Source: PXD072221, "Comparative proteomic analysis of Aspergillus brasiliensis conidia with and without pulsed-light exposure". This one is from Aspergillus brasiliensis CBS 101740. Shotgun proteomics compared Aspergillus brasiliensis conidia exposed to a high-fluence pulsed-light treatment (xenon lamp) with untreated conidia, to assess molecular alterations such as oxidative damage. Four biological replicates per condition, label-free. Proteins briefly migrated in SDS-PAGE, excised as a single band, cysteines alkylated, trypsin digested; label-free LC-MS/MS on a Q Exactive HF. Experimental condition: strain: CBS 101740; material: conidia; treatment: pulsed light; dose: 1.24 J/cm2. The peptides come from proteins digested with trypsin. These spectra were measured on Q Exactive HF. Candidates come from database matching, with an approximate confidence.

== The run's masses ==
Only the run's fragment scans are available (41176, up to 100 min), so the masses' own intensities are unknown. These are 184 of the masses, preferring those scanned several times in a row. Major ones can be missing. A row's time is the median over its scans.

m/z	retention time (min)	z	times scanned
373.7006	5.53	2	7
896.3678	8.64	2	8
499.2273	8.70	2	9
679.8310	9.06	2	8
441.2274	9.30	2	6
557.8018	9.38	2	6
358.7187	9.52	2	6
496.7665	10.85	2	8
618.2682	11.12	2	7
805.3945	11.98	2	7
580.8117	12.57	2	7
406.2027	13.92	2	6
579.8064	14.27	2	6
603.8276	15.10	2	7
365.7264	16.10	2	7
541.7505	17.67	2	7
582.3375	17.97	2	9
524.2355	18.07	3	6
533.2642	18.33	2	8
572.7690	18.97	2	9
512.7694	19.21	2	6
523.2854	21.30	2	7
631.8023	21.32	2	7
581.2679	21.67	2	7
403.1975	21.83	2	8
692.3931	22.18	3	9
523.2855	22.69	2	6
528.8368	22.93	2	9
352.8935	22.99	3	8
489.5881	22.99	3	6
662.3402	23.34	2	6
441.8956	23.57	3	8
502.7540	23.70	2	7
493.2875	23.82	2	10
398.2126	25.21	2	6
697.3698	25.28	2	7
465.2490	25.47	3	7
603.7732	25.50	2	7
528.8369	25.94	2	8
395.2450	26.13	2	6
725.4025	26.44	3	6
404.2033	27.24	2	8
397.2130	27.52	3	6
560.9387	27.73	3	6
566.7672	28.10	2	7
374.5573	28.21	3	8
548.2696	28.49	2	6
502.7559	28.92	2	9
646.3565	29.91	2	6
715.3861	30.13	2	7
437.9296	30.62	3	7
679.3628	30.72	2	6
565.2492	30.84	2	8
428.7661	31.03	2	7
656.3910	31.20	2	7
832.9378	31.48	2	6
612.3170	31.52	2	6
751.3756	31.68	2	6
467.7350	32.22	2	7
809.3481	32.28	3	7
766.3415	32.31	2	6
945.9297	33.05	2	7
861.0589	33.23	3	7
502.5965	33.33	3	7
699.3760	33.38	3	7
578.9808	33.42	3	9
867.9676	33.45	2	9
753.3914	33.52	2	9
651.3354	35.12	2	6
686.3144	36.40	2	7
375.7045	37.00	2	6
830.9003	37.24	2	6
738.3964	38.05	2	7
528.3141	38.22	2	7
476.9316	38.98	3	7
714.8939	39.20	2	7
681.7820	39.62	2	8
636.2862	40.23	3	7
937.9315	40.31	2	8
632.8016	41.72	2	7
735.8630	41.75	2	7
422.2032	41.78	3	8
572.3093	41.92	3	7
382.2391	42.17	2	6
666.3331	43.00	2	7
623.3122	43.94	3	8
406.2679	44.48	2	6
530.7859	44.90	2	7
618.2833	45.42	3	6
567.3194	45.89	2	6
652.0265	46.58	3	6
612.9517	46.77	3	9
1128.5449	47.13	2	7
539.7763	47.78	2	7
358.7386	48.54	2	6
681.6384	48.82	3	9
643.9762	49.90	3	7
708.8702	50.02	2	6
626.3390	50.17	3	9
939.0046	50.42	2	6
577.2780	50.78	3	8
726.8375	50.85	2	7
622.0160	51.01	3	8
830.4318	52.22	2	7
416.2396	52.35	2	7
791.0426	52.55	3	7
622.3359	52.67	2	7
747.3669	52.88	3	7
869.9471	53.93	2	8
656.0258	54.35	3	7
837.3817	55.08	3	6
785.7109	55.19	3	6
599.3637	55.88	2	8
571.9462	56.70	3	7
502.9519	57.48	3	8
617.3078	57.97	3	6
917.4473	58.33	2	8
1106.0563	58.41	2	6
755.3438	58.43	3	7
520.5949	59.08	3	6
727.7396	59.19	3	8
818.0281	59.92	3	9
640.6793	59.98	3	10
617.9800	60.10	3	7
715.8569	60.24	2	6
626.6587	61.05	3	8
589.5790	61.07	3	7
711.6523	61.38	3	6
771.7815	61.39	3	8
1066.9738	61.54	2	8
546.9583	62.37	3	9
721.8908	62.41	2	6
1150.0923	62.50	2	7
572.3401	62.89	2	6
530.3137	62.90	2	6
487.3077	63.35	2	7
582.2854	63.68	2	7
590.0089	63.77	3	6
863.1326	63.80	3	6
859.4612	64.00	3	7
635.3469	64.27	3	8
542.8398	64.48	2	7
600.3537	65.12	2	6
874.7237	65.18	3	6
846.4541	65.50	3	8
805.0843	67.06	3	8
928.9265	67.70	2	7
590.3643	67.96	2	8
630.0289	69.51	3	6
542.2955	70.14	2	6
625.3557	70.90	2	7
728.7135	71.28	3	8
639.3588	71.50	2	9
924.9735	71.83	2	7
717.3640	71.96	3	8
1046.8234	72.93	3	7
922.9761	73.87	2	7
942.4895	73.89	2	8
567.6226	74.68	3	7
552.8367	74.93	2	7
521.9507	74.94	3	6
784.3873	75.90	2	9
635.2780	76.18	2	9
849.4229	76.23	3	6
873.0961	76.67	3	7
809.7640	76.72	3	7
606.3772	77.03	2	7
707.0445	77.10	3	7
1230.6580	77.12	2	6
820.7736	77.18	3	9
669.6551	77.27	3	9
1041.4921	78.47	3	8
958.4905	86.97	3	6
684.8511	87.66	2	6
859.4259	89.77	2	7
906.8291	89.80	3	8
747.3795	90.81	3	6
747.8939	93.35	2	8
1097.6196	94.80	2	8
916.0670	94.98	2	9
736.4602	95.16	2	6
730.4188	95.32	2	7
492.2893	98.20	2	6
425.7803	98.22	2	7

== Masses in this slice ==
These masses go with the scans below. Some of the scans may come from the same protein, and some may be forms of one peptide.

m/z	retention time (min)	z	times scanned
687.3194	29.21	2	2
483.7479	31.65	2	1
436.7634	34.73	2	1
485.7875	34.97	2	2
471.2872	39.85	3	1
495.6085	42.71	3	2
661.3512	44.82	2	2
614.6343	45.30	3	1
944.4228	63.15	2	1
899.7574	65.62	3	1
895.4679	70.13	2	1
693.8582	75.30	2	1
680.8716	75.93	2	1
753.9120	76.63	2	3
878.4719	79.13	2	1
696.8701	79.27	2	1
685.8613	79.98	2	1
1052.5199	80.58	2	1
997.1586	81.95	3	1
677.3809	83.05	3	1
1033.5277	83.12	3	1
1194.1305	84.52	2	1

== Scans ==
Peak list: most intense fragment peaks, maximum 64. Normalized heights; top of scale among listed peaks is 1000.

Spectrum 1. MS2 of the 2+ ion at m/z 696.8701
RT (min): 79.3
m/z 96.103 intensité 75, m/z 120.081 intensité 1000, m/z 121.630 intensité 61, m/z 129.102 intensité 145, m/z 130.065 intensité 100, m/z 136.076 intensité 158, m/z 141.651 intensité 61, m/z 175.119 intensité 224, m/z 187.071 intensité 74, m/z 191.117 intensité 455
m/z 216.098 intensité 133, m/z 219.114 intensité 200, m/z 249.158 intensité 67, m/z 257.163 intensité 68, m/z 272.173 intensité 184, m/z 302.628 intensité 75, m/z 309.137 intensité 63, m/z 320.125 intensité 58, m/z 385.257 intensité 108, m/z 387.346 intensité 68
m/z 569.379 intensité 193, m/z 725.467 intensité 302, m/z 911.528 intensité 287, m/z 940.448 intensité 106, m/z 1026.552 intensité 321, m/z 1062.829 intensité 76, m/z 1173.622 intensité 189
Explained peaks: 175.119 (y1 +R), 272.173 (y2 +P), 385.257 (y3 +L), 569.379 (y5 +LA), 725.467 (y7 +GV), 911.528 (y9 +GE), 1026.552 (y10 +D), 1173.622 (y11 +F), 219.114 (b2 +AF), 191.117 (a2), 187.071 (internal-GE), 320.125 (internal-FDG), 120.081 (imm F)
Leading candidate: AFFDGEGVLALPR at M+1 (99%)
From: Dolichyl-diphosphooligosaccharide--protein glycosyltransferase subunit WBP1 (ASPBRDRAFT_54336, A0A1L9ULH1)

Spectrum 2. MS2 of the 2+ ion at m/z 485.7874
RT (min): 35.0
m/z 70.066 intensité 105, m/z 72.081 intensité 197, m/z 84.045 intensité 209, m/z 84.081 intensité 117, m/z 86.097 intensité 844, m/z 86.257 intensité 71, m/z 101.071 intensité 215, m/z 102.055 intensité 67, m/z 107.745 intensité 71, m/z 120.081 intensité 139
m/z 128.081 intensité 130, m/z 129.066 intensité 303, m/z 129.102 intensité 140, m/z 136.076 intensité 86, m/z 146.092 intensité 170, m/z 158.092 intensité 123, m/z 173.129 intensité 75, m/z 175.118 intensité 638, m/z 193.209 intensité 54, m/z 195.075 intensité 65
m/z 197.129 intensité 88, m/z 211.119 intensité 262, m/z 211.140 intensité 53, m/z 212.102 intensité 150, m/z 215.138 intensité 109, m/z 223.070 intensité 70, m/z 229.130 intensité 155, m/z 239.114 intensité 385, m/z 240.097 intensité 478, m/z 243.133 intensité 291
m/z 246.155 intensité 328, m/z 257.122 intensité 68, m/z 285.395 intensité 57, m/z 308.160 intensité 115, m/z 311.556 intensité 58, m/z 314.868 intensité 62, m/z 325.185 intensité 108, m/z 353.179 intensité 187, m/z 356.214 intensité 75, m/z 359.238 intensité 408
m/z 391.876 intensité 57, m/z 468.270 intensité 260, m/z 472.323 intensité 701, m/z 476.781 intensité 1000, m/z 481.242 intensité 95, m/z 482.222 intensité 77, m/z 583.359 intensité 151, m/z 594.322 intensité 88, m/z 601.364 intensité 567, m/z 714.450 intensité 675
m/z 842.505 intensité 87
Explained peaks: 175.118 (y1 +R), 246.155 (y2 +A), 359.238 (y3 +I), 472.323 (y4 +I), 601.364 (y5 +E), 714.450 (y6 +L), 842.505 (y7 +Q), 257.122 (b2 +QQ), 158.092 (y1-17), 583.359 (y5-18), 239.114 (b2-18), 240.097 (b2-17), 353.179 (b3-17), 481.242 (b4-18), 482.222 (b4-17), 594.322 (b5-18), 101.071 (a1), 229.130 (a2), 476.781 (p-18(2+)), 215.138 (internal-LE-28), 243.133 (internal-LE), 356.214 (internal-LEI), 84.045 (imm E-18), 86.097 (imm L/I), 102.055 (imm E)
Leading candidate: QQLEIIAR (99%)
From: Fatty acid synthase subunit alpha (ASPBRDRAFT_205359, A0A1L9UUG5)

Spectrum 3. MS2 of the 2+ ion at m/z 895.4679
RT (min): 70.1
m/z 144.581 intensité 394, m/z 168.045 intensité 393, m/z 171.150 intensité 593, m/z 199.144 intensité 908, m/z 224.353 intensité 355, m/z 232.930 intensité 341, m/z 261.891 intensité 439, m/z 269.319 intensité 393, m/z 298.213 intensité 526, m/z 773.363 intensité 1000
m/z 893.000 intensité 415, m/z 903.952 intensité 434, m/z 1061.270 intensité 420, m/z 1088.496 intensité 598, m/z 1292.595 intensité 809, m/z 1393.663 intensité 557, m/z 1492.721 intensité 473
Explained peaks: 773.363 (y7), 1088.496 (y10 +SEV), 1292.595 (y12 +GF), 1393.663 (y13 +T), 1492.721 (y14 +V), 199.144 (b2 +VV), 298.213 (b3 +V), 171.150 (a2)
Leading candidate: VVVVTGFSEVGPWGNSR (90%)
From: Fatty acid synthase subunit alpha (ASPBRDRAFT_205359, A0A1L9UUG5)

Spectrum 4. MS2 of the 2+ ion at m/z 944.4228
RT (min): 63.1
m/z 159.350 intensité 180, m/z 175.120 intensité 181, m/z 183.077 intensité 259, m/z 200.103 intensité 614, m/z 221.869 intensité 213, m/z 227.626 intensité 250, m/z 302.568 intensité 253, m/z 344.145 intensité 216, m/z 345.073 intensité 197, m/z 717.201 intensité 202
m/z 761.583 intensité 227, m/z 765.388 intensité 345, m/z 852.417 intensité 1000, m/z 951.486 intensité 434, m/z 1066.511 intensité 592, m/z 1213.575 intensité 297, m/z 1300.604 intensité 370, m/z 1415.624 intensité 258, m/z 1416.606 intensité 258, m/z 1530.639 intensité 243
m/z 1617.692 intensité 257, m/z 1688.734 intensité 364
Explained peaks: 175.120 (y1 +R), 765.388 (y6), 852.417 (y7 +S), 951.486 (y8 +V), 1066.511 (y9 +D), 1213.575 (y10 +F), 1300.604 (y11 +S), 1415.624 (y12 +D), 1617.692 (y14 +SD), 1688.734 (y15 +A), 200.103 (b2 +AQ), 183.077 (b2-17)
Leading candidate: AQASDDSFDVSGYLQER (99%)
From: Fatty acid synthase subunit alpha (ASPBRDRAFT_205359, A0A1L9UUG5)

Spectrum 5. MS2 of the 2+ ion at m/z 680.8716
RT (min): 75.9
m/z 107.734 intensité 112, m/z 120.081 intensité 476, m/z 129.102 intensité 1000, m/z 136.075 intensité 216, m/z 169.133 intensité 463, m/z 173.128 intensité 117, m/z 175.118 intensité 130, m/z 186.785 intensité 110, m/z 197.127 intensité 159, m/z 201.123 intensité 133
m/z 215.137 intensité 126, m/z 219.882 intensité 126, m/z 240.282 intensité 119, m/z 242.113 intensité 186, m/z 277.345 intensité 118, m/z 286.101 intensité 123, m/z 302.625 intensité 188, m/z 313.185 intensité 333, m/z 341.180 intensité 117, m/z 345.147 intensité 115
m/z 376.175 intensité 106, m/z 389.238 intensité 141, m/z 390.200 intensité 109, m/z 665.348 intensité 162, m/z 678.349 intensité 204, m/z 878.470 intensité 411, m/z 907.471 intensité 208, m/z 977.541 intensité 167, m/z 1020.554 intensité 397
Explained peaks: 389.238 (y3 +IEK), 665.348 (y5 +FE), 907.471 (y7 +EL), 1020.554 (y8 +I), 242.113 (b3 +SGP), 341.180 (b4 +V), 129.102 (y1-18), 313.185 (a4), 390.200 (internal-ELF), 120.081 (imm F)
Leading candidate: SGPVIELFEIEK (90%)
From: NAD-specific glutamate dehydrogenase (ASPBRDRAFT_51188, A0A1L9UUL6)

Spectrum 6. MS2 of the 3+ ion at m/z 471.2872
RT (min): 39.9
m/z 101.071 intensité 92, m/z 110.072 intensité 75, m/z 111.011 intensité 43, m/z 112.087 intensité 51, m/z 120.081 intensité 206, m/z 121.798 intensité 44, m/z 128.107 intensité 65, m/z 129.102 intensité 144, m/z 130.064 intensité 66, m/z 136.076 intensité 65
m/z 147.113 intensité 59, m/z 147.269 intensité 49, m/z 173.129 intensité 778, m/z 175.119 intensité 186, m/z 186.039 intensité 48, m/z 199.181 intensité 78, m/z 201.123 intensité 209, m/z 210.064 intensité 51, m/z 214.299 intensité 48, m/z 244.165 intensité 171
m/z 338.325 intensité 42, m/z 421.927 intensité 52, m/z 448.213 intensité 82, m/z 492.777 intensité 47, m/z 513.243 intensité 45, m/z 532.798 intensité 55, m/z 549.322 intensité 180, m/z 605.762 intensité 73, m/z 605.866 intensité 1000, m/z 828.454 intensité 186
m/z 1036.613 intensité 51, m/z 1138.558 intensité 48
Explained peaks: 175.119 (y1 +R), 448.213 (y4 +SGE), 828.454 (y8), 492.777 (y9(2+) +R), 549.322 (y10(2+) +L), 605.866 (y11(2+) +I), 201.123 (b2 +TV), 173.129 (a2), 112.087 (imm R-17)
Leading candidate: TVILRPGLISGER at M+1 (99%)
From: NAD(P)-binding domain-containing protein (ASPBRDRAFT_254178, A0A1L9V255)

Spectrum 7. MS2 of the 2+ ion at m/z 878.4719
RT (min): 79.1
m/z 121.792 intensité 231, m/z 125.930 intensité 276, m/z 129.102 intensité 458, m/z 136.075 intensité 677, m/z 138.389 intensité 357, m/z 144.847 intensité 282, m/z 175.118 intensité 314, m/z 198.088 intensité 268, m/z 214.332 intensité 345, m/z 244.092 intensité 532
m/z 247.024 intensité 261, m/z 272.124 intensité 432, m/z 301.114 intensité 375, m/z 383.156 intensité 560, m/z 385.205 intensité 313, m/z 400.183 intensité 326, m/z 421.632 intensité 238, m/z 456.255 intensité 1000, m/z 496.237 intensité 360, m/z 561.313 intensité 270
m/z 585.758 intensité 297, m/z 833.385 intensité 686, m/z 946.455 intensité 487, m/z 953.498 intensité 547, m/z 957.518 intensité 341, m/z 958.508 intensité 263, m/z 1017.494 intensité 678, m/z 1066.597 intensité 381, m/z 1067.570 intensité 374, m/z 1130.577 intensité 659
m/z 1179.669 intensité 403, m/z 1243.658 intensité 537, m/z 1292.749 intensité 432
Explained peaks: 175.118 (y1 +R), 456.255 (y4 +PPS), 833.385 (y7 +TM[+15.9949]E), 946.455 (y8 +L), 1017.494 (y9 +A), 1130.577 (y10 +L), 1243.658 (y11 +L), 244.092 (b2 +QD), 301.114 (b3 +G), 400.183 (b4 +V), 953.498 (y9-64), 1179.669 (y11-64), 1292.749 (y12-64), 383.156 (b4-17), 496.237 (b5-17), 272.124 (internal-DGV), 385.205 (internal-DGVL)
Leading candidate: QDGVLLLALTM[+15.9949]EPPSR (99%)
From: Fatty acid synthase subunit alpha (ASPBRDRAFT_205359, A0A1L9UUG5)

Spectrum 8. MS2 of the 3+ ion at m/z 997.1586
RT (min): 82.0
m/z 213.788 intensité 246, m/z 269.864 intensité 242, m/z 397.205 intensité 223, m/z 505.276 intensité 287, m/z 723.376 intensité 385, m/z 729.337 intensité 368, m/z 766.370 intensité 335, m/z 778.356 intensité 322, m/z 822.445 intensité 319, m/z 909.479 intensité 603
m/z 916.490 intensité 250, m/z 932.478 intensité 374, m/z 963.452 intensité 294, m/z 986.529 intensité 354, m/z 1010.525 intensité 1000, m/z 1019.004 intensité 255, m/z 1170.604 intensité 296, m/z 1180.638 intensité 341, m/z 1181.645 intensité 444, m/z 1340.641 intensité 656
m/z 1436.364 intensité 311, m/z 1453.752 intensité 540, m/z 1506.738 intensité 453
Explained peaks: 505.276 (y5), 723.376 (y7 +AF), 822.445 (y8 +V), 909.479 (y9 +S), 1010.525 (y10 +T), 1180.638 (y12 +GI), 1340.641 (y13 +C[+57.0215]), 1453.752 (y14 +L), 963.452 (b8), 1181.645 (y12 iso1)
Leading candidate: ADRELNTYQSDQILC[+57.0215]GITSVAFSVSGR at M+2 (90%)
From: Uncharacterized protein (ASPBRDRAFT_58241, A0A1L9U9G7)

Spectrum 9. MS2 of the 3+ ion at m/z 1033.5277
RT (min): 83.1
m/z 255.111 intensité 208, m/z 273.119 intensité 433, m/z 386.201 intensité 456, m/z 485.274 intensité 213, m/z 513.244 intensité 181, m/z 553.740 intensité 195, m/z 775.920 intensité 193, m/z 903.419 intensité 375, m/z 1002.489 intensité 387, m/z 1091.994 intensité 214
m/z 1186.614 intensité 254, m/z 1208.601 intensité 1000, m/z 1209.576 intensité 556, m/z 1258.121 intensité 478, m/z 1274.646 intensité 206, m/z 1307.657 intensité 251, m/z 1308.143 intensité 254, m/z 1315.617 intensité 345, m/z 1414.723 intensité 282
Explained peaks: 903.419 (y7), 1002.489 (y8 +V), 1186.614 (y10 +AL), 1315.617 (y11 +E), 1414.723 (y12 +V), 1208.601 (y21(2+)), 1258.121 (y22(2+) +V), 1307.657 (y23(2+) +V), 273.119 (b3 +GSQ), 386.201 (b4 +L), 485.274 (b5 +V), 255.111 (b3-18)
Leading candidate: GSQLVVVPFNQGSKQDVEALVDYIYDSK (90%)
From: Fatty acid synthase subunit alpha (ASPBRDRAFT_205359, A0A1L9UUG5)

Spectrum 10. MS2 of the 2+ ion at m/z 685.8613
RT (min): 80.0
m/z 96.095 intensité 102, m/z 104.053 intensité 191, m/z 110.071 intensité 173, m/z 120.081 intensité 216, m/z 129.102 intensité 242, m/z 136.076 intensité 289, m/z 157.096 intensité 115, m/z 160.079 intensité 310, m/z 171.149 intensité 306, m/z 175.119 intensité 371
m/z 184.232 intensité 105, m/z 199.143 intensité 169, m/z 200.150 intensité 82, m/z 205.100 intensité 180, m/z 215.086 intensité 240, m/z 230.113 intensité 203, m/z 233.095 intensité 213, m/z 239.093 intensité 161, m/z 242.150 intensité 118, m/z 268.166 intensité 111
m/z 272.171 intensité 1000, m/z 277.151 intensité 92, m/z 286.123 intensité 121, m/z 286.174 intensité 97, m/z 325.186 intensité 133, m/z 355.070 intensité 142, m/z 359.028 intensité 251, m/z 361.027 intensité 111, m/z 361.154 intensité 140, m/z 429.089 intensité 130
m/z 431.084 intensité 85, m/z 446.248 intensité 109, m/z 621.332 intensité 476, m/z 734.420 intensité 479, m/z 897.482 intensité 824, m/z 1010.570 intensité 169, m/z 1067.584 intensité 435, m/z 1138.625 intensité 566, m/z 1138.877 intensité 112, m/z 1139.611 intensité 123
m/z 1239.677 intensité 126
Explained peaks: 175.119 (y1 +R), 621.332 (y5), 734.420 (y6 +L), 897.482 (y7 +Y), 1010.570 (y8 +L), 1067.584 (y9 +G), 1138.625 (y10 +A), 1239.677 (y11 +T), 233.095 (b2 +MT), 361.154 (b4 +AG), 215.086 (b2-18), 286.123 (b3-18), 205.100 (a2), 230.113 (internal-TAG), 242.150 (internal-AGL), 104.053 (imm M), 120.081 (imm F), 136.076 (imm Y)
Leading candidate: MTAGLYLGEIFR (99%)
From: Phosphotransferase (ASPBRDRAFT_37727, A0A1L9UUM8)

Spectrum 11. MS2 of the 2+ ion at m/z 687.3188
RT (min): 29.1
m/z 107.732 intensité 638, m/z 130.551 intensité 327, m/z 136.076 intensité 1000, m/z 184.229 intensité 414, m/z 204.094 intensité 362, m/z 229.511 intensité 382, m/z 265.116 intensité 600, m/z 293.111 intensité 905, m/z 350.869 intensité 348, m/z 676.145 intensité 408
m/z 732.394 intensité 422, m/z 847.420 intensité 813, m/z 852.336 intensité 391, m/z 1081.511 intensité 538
Explained peaks: 732.394 (y7), 847.420 (y8 +D), 1081.511 (y10 +AY), 293.111 (b2 +YE), 265.116 (a2), 136.076 (imm Y)
Leading candidate: YEAYDAATSVQR (90%)
From: Fatty acid synthase subunit alpha (ASPBRDRAFT_205359, A0A1L9UUG5)

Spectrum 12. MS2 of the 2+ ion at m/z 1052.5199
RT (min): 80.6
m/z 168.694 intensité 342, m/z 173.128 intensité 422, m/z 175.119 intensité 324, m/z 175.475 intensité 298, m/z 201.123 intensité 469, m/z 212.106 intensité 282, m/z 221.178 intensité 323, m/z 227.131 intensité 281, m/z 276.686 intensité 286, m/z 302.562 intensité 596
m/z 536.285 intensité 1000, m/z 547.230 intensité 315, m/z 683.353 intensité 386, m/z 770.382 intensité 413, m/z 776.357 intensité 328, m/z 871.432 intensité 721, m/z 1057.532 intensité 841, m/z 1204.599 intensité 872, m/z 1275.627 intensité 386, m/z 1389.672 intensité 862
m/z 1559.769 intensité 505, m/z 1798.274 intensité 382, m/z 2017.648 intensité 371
Explained peaks: 536.285 (y5), 683.353 (y6 +F), 770.382 (y7 +S), 871.432 (y8 +T), 1057.532 (y10 +SV), 1204.599 (y11 +F), 1275.627 (y12 +A), 1389.672 (y13 +N), 1559.769 (y15 +GI), 201.123 (b2 +SI), 173.128 (a2)
Leading candidate: SIQTDGINAFSVTSFGFGQK (99%)
From: Fatty acid synthase subunit alpha (ASPBRDRAFT_205359, A0A1L9UUG5)

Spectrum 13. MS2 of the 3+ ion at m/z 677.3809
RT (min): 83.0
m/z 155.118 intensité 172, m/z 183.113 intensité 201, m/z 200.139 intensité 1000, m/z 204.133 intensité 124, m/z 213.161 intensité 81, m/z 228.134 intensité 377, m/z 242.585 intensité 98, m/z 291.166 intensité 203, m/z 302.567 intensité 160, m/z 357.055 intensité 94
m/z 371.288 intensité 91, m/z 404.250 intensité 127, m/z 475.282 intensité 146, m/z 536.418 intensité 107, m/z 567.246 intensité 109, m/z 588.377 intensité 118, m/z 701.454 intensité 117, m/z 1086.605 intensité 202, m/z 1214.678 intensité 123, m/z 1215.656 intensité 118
Explained peaks: 204.133 (y2 +GK), 291.166 (y3 +S), 404.250 (y4 +L), 475.282 (y5 +A), 588.377 (y6 +L), 701.454 (y7 +L), 1086.605 (y11), 228.134 (b2 +NI), 200.139 (a2), 213.161 (internal-IV)
Leading candidate: NIVDFLNKDGNVLLALSGK (90%)
From: Dolichyl-diphosphooligosaccharide--protein glycosyltransferase subunit WBP1 (ASPBRDRAFT_54336, A0A1L9ULH1)

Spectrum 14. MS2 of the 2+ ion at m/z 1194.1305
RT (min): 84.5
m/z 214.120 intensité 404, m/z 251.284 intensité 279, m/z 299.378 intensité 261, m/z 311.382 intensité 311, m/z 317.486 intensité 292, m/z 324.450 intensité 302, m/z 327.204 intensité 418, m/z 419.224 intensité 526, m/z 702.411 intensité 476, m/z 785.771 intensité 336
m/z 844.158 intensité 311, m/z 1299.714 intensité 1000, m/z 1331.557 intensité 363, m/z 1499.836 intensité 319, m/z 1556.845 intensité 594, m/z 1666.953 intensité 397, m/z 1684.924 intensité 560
Explained peaks: 419.224 (y5), 702.411 (y8 +GLI), 1299.714 (y14), 1499.836 (y16 +SI), 1556.845 (y17 +G), 1684.924 (y19 +GA), 214.120 (b2 +NV), 327.204 (b3 +L)
Leading candidate: NVLM[+15.9949]TGAGAGSIGAEVLQGLISGGAK (90%)
From: Fatty acid synthase subunit alpha (ASPBRDRAFT_205359, A0A1L9UUG5)

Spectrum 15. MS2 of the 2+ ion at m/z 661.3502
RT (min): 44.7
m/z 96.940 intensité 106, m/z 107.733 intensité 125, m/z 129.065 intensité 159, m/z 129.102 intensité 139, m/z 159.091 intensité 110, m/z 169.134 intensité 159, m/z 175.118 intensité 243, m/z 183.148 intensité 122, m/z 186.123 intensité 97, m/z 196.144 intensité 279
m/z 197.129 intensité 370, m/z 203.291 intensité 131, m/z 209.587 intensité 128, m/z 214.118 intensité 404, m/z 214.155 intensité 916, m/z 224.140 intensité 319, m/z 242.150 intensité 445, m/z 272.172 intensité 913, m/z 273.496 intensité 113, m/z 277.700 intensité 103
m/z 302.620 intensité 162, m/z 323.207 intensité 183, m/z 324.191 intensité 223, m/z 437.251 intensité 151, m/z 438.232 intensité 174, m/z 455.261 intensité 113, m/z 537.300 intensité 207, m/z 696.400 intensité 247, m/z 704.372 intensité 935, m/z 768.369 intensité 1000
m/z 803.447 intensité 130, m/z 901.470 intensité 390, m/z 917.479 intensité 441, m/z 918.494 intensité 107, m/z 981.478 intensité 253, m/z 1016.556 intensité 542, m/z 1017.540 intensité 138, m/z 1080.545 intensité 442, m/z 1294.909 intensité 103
Explained peaks: 175.118 (y1 +R), 768.369 (y6), 981.478 (y8 +NV), 1080.545 (y9 +V), 242.150 (b2 +QI), 455.261 (b4 +VN), 901.470 (b8), 704.372 (y6-64), 917.479 (y8-64), 224.140 (b2-18), 323.207 (b3-18), 324.191 (b3-17), 437.251 (b4-18), 438.232 (b4-17), 537.300 (b5-17), 214.155 (a2), 169.134 (internal-VP-28), 186.123 (internal-VN-28), 197.129 (internal-VP), 214.118 (internal-VN)
Leading candidate: QIVNVPSYM[+15.9949]VR (99%)
From: Uncharacterized protein (ASPBRDRAFT_37783, A0A1L9UUU8)

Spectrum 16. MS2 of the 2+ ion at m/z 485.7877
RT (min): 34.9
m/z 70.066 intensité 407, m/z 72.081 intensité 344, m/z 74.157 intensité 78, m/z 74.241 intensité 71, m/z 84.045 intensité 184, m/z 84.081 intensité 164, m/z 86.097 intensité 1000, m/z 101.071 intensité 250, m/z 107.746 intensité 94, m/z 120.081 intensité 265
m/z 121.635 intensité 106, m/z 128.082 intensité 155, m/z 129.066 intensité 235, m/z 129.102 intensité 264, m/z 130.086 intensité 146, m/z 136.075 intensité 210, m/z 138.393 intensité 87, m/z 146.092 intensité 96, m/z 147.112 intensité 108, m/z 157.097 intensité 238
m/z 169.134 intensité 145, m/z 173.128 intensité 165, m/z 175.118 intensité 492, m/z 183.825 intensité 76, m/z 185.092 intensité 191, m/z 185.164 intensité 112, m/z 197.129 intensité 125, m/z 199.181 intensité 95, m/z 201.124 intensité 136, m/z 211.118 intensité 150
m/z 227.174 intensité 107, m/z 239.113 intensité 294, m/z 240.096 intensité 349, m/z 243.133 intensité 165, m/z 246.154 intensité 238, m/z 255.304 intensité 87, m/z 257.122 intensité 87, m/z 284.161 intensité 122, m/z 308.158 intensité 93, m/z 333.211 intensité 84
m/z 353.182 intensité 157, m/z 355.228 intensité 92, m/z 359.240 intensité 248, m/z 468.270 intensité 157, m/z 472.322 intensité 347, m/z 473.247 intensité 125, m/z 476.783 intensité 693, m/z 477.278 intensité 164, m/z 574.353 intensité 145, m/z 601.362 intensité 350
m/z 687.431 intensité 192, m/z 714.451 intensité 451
The same precursor as scan 2 and at about the same time. The peaks in common include scan 2's b2, y1, y2, y3, y4, y5 and y6.
Explained peaks: 175.118 (y1 +R), 246.154 (y2 +A), 359.240 (y3 +I), 472.322 (y4 +I), 601.362 (y5 +E), 714.451 (y6 +L), 257.122 (b2 +QQ), 239.113 (b2-18), 240.096 (b2-17), 353.182 (b3-17), 101.071 (a1), 476.783 (p-18(2+)), 477.278 (p-17(2+)), 199.181 (internal-II-28), 227.174 (internal-II), 243.133 (internal-LE), 84.045 (imm E-18), 86.097 (imm L/I)
Leading candidate: QQLEIIAR (99%)
From: Fatty acid synthase subunit alpha (ASPBRDRAFT_205359, A0A1L9UUG5)

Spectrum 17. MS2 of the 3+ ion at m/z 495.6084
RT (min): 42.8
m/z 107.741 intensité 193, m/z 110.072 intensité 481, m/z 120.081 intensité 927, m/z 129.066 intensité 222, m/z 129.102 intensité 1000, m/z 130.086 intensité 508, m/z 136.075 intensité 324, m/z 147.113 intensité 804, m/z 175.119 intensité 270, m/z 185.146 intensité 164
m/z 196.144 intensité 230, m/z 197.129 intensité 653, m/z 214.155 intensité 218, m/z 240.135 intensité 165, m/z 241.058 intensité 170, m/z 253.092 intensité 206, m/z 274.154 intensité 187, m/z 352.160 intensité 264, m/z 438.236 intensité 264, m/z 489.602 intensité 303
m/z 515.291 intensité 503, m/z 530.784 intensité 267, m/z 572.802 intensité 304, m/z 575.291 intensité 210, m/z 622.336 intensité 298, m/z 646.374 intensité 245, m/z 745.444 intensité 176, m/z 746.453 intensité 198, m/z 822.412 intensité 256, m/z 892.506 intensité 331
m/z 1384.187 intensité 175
Explained peaks: 147.113 (y1 +K), 646.374 (y5), 745.444 (y6 +V), 892.506 (y7 +F), 515.291 (y8(2+) +H), 572.802 (y9(2+) +D), 622.336 (y10(2+) +V), 129.102 (y1-18), 130.086 (y1-17), 438.236 (b4-18), 575.291 (b5-18), 822.412 (b7-17), 214.155 (a2), 489.602 (p-18(3+)), 253.092 (internal-DH), 352.160 (internal-VDH), 110.072 (imm H), 120.081 (imm F)
Leading candidate: QIVDHFVKELEK (99%)
From: Phosphotransferase (ASPBRDRAFT_37727, A0A1L9UUM8)

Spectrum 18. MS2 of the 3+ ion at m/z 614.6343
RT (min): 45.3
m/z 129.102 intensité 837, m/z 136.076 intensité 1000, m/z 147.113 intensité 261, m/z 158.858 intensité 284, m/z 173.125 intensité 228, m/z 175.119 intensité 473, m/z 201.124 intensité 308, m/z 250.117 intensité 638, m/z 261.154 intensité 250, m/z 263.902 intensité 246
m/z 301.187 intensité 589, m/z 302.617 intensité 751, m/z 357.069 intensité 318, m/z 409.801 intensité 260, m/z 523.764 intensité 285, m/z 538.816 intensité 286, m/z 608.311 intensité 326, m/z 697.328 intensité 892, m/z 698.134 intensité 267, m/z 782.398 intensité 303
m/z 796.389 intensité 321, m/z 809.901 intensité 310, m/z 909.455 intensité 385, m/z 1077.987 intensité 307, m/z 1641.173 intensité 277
Explained peaks: 175.119 (y1 +R), 697.328 (y6), 796.389 (y7 +V), 782.398 (y13(2+)), 909.455 (b7), 523.764 (b8(2+) +H), 136.076 (imm Y)
Leading candidate: YDVDRFIHVSSYNAR (90%)
From: NAD-dependent epimerase/dehydratase domain-containing protein (ASPBRDRAFT_40890, A0A1L9UNK9)

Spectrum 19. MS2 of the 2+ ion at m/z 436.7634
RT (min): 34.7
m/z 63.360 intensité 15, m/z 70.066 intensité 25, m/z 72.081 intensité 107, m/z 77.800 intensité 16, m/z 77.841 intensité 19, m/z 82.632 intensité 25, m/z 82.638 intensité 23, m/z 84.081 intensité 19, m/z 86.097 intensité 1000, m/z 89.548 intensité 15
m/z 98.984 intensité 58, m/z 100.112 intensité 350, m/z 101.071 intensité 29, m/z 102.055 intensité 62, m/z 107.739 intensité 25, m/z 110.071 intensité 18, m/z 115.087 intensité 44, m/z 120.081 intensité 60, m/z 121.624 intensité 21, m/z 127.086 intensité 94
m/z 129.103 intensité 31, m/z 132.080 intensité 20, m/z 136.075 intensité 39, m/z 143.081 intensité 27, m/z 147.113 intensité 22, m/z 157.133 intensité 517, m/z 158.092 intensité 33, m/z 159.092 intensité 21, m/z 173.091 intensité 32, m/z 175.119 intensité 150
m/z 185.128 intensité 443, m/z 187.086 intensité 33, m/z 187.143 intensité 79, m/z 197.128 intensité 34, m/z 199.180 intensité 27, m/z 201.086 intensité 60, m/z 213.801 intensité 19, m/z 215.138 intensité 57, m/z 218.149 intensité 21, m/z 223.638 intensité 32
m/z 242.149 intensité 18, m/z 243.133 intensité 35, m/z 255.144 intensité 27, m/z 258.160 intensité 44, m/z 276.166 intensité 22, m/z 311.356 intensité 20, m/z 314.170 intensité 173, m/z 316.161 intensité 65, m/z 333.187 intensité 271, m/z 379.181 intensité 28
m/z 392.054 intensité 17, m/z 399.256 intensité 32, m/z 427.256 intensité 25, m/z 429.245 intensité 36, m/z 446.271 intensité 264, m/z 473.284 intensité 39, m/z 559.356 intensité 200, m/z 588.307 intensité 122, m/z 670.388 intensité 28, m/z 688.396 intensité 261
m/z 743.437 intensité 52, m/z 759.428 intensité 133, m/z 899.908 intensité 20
Explained peaks: 175.119 (y1 +R), 276.166 (y2 +T), 333.187 (y3 +G), 446.271 (y4 +I), 223.638 (y4(2+)), 559.356 (y5 +L), 688.396 (y6 +E), 759.428 (y7 +A), 185.128 (b2 +LA), 314.170 (b3 +E), 427.256 (b4 +L), 158.092 (y1-17), 316.161 (y3-17), 429.245 (y4-17), 670.388 (y6-18), 157.133 (a2), 399.256 (a4), 173.091 (internal-AE-28), 201.086 (internal-AE), 215.138 (internal-EL-28), 243.133 (internal-EL), 86.097 (imm L/I), 102.055 (imm E)
Leading candidate: LAELIGTR (99%)
From: Phosphotransferase (ASPBRDRAFT_37727, A0A1L9UUM8)

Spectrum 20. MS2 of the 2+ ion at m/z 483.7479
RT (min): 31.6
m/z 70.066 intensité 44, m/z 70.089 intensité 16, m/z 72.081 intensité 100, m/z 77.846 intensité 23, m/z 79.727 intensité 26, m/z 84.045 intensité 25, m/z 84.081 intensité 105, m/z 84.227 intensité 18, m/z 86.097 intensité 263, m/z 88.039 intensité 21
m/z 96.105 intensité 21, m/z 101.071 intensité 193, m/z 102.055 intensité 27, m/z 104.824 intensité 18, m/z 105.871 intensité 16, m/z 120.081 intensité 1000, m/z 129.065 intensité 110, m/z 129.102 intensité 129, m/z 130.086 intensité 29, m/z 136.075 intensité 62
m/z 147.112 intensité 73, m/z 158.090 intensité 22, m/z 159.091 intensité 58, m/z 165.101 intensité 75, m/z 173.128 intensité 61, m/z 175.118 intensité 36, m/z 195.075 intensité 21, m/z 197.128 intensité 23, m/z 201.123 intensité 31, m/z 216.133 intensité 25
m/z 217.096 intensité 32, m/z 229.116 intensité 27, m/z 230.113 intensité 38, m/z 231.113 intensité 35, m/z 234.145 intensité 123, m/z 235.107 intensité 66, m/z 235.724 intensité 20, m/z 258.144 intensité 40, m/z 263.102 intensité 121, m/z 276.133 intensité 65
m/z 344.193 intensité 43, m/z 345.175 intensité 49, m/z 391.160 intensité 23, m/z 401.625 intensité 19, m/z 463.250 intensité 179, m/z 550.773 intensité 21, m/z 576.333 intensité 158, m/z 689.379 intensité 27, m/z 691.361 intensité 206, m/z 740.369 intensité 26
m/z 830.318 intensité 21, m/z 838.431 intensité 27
Explained peaks: 147.112 (y1 +K), 234.145 (y2 +S), 463.250 (y4 +TQ), 576.333 (y5 +I), 691.361 (y6 +D), 838.431 (y7 +F), 129.065 (b2 +GA), 276.133 (b3 +F), 391.160 (b4 +D), 129.102 (y1-18), 130.086 (y1-17), 216.133 (y2-18), 344.193 (y3-18), 345.175 (y3-17), 101.071 (a2), 201.123 (internal-DI-28), 229.116 (internal-DI), 230.113 (internal-TQ), 235.107 (internal-FD-28), 263.102 (internal-FD), 84.045 (imm Q-17), 84.081 (imm K-17), 86.097 (imm L/I), 88.039 (imm D), 120.081 (imm F)
Leading candidate: GAFDITQSK (99%)
From: Phosphotransferase (ASPBRDRAFT_37727, A0A1L9UUM8)

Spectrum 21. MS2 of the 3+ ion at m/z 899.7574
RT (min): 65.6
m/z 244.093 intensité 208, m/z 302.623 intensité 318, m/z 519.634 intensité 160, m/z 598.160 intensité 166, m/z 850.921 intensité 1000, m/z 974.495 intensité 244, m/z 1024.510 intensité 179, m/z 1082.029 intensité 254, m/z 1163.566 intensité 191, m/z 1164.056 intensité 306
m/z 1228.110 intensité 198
Explained peaks: 850.921 (y16(2+)), 1024.510 (y19(2+) +TFV), 1082.029 (y20(2+) +D), 1163.566 (y21(2+) +Y), 244.093 (b2 +DQ)
Leading candidate: DQQYDTFVPC[+57.0215]GGRPESIDLSTVGR (60%)
From: NAD-specific glutamate dehydrogenase (ASPBRDRAFT_51188, A0A1L9UUL6), if the peptide is right

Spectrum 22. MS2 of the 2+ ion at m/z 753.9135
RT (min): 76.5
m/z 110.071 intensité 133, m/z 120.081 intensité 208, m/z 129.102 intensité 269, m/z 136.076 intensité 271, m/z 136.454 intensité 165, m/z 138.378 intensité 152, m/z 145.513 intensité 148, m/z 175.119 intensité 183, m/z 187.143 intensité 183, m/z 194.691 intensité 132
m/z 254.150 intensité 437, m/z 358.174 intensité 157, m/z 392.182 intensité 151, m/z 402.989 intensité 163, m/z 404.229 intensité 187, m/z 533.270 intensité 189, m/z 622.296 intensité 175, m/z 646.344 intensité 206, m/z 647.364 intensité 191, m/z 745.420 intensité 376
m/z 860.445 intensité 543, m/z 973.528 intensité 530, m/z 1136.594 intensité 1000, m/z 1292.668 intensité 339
Explained peaks: 175.119 (y1 +R), 404.229 (y4 +SAA), 533.270 (y5 +E), 646.344 (y6 +L), 745.420 (y7 +V), 860.445 (y8 +D), 973.528 (y9 +L), 1136.594 (y10 +Y), 1292.668 (y12 +GV), 647.364 (b6), 254.150 (b3-18), 187.143 (a2), 392.182 (internal-YLD), 136.076 (imm Y)
Leading candidate: LTGVYLDVLESAAR (99%)
From: Fatty acid synthase subunit alpha (ASPBRDRAFT_205359, A0A1L9UUG5)

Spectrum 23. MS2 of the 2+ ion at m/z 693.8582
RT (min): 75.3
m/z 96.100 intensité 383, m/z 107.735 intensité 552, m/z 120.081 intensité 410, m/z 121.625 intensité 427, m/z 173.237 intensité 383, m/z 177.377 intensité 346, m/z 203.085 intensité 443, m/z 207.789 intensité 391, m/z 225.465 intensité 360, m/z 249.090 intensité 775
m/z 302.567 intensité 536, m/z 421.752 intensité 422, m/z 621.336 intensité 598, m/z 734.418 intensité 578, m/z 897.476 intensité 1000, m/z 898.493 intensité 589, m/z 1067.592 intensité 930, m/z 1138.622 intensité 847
Relative to scan 10, this peptide measures about 15.99 Da heavier. The peaks in common include that scan's y5, y6, y7, y9 and y10. Shifted by that mass: that scan's b2 to 249.090.
Explained peaks: 621.336 (y5), 734.418 (y6 +L), 897.476 (y7 +Y), 1067.592 (y9 +GL), 1138.622 (y10 +A), 249.090 (b2 +M[+15.9949]T), 120.081 (imm F)
Leading candidate: M[+15.9949]TAGLYLGEIFR (90%)
From: Phosphotransferase (ASPBRDRAFT_37727, A0A1L9UUM8)

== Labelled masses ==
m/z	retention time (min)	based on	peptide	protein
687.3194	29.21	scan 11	YEAYDAATSVQR	Fatty acid synthase subunit alpha (A0A1L9UUG5)
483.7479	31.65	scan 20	GAFDITQSK	Phosphotransferase (A0A1L9UUM8)
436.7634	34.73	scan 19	LAELIGTR	Phosphotransferase (A0A1L9UUM8)
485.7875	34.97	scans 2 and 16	QQLEIIAR	Fatty acid synthase subunit alpha (A0A1L9UUG5)
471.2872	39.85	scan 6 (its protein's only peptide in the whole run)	TVILRPGLISGER at M+1	NAD(P)-binding domain-containing protein (A0A1L9V255) (rests on one peptide)
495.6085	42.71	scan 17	QIVDHFVKELEK	Phosphotransferase (A0A1L9UUM8)
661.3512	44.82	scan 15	QIVNVPSYM[+15.9949]VR	Uncharacterized protein (A0A1L9UUU8)
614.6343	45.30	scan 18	YDVDRFIHVSSYNAR	NAD-dependent epimerase/dehydratase domain-containing protein (A0A1L9UNK9)
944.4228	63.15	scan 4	AQASDDSFDVSGYLQER	Fatty acid synthase subunit alpha (A0A1L9UUG5)
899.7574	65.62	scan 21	DQQYDTFVPC[+57.0215]GGRPESIDLSTVGR (uncertain)	NAD-specific glutamate dehydrogenase (A0A1L9UUL6), if the peptide is right
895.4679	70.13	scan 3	VVVVTGFSEVGPWGNSR	Fatty acid synthase subunit alpha (A0A1L9UUG5)
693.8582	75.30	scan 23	M[+15.9949]TAGLYLGEIFR	Phosphotransferase (A0A1L9UUM8)
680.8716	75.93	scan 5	SGPVIELFEIEK	NAD-specific glutamate dehydrogenase (A0A1L9UUL6)
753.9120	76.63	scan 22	LTGVYLDVLESAAR	Fatty acid synthase subunit alpha (A0A1L9UUG5)
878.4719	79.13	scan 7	QDGVLLLALTM[+15.9949]EPPSR	Fatty acid synthase subunit alpha (A0A1L9UUG5)
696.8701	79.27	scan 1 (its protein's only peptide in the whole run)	AFFDGEGVLALPR at M+1	Dolichyl-diphosphooligosaccharide--protein glycosyltransferase subunit WBP1 (A0A1L9ULH1) (rests on one peptide)
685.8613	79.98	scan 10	MTAGLYLGEIFR	Phosphotransferase (A0A1L9UUM8)
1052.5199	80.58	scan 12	SIQTDGINAFSVTSFGFGQK	Fatty acid synthase subunit alpha (A0A1L9UUG5)
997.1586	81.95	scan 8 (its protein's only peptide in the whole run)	ADRELNTYQSDQILC[+57.0215]GITSVAFSVSGR at M+2	Uncharacterized protein (A0A1L9U9G7) (rests on one peptide)
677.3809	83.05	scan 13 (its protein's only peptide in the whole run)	NIVDFLNKDGNVLLALSGK	Dolichyl-diphosphooligosaccharide--protein glycosyltransferase subunit WBP1 (A0A1L9ULH1) (rests on one peptide)
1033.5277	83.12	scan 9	GSQLVVVPFNQGSKQDVEALVDYIYDSK	Fatty acid synthase subunit alpha (A0A1L9UUG5)
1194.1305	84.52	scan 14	NVLM[+15.9949]TGAGAGSIGAEVLQGLISGGAK	Fatty acid synthase subunit alpha (A0A1L9UUG5)

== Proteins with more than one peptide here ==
- Scans 1 and 13: 2 peptides of Dolichyl-diphosphooligosaccharide--protein glycosyltransferase subunit WBP1 (ASPBRDRAFT_54336, A0A1L9ULH1). These scans cover residues 94-112 and 170-182 of its 458 residues.
- Scans 2, 3, 4, 7, 9, 11, 12, 14, 16 and 22: 9 peptides of Fatty acid synthase subunit alpha (ASPBRDRAFT_205359, A0A1L9UUG5). These scans cover residues 65-76, 260-275, 337-344, 632-645, 654-679, 706-733, 993-1009, 1452-1468 and 1609-1628 of its 1862 residues.
- Scans 10, 17, 19, 20 and 23: 4 peptides of Phosphotransferase (ASPBRDRAFT_37727, A0A1L9UUM8). These scans cover residues 43-54, 104-112, 301-312 and 383-390 of its 490 residues.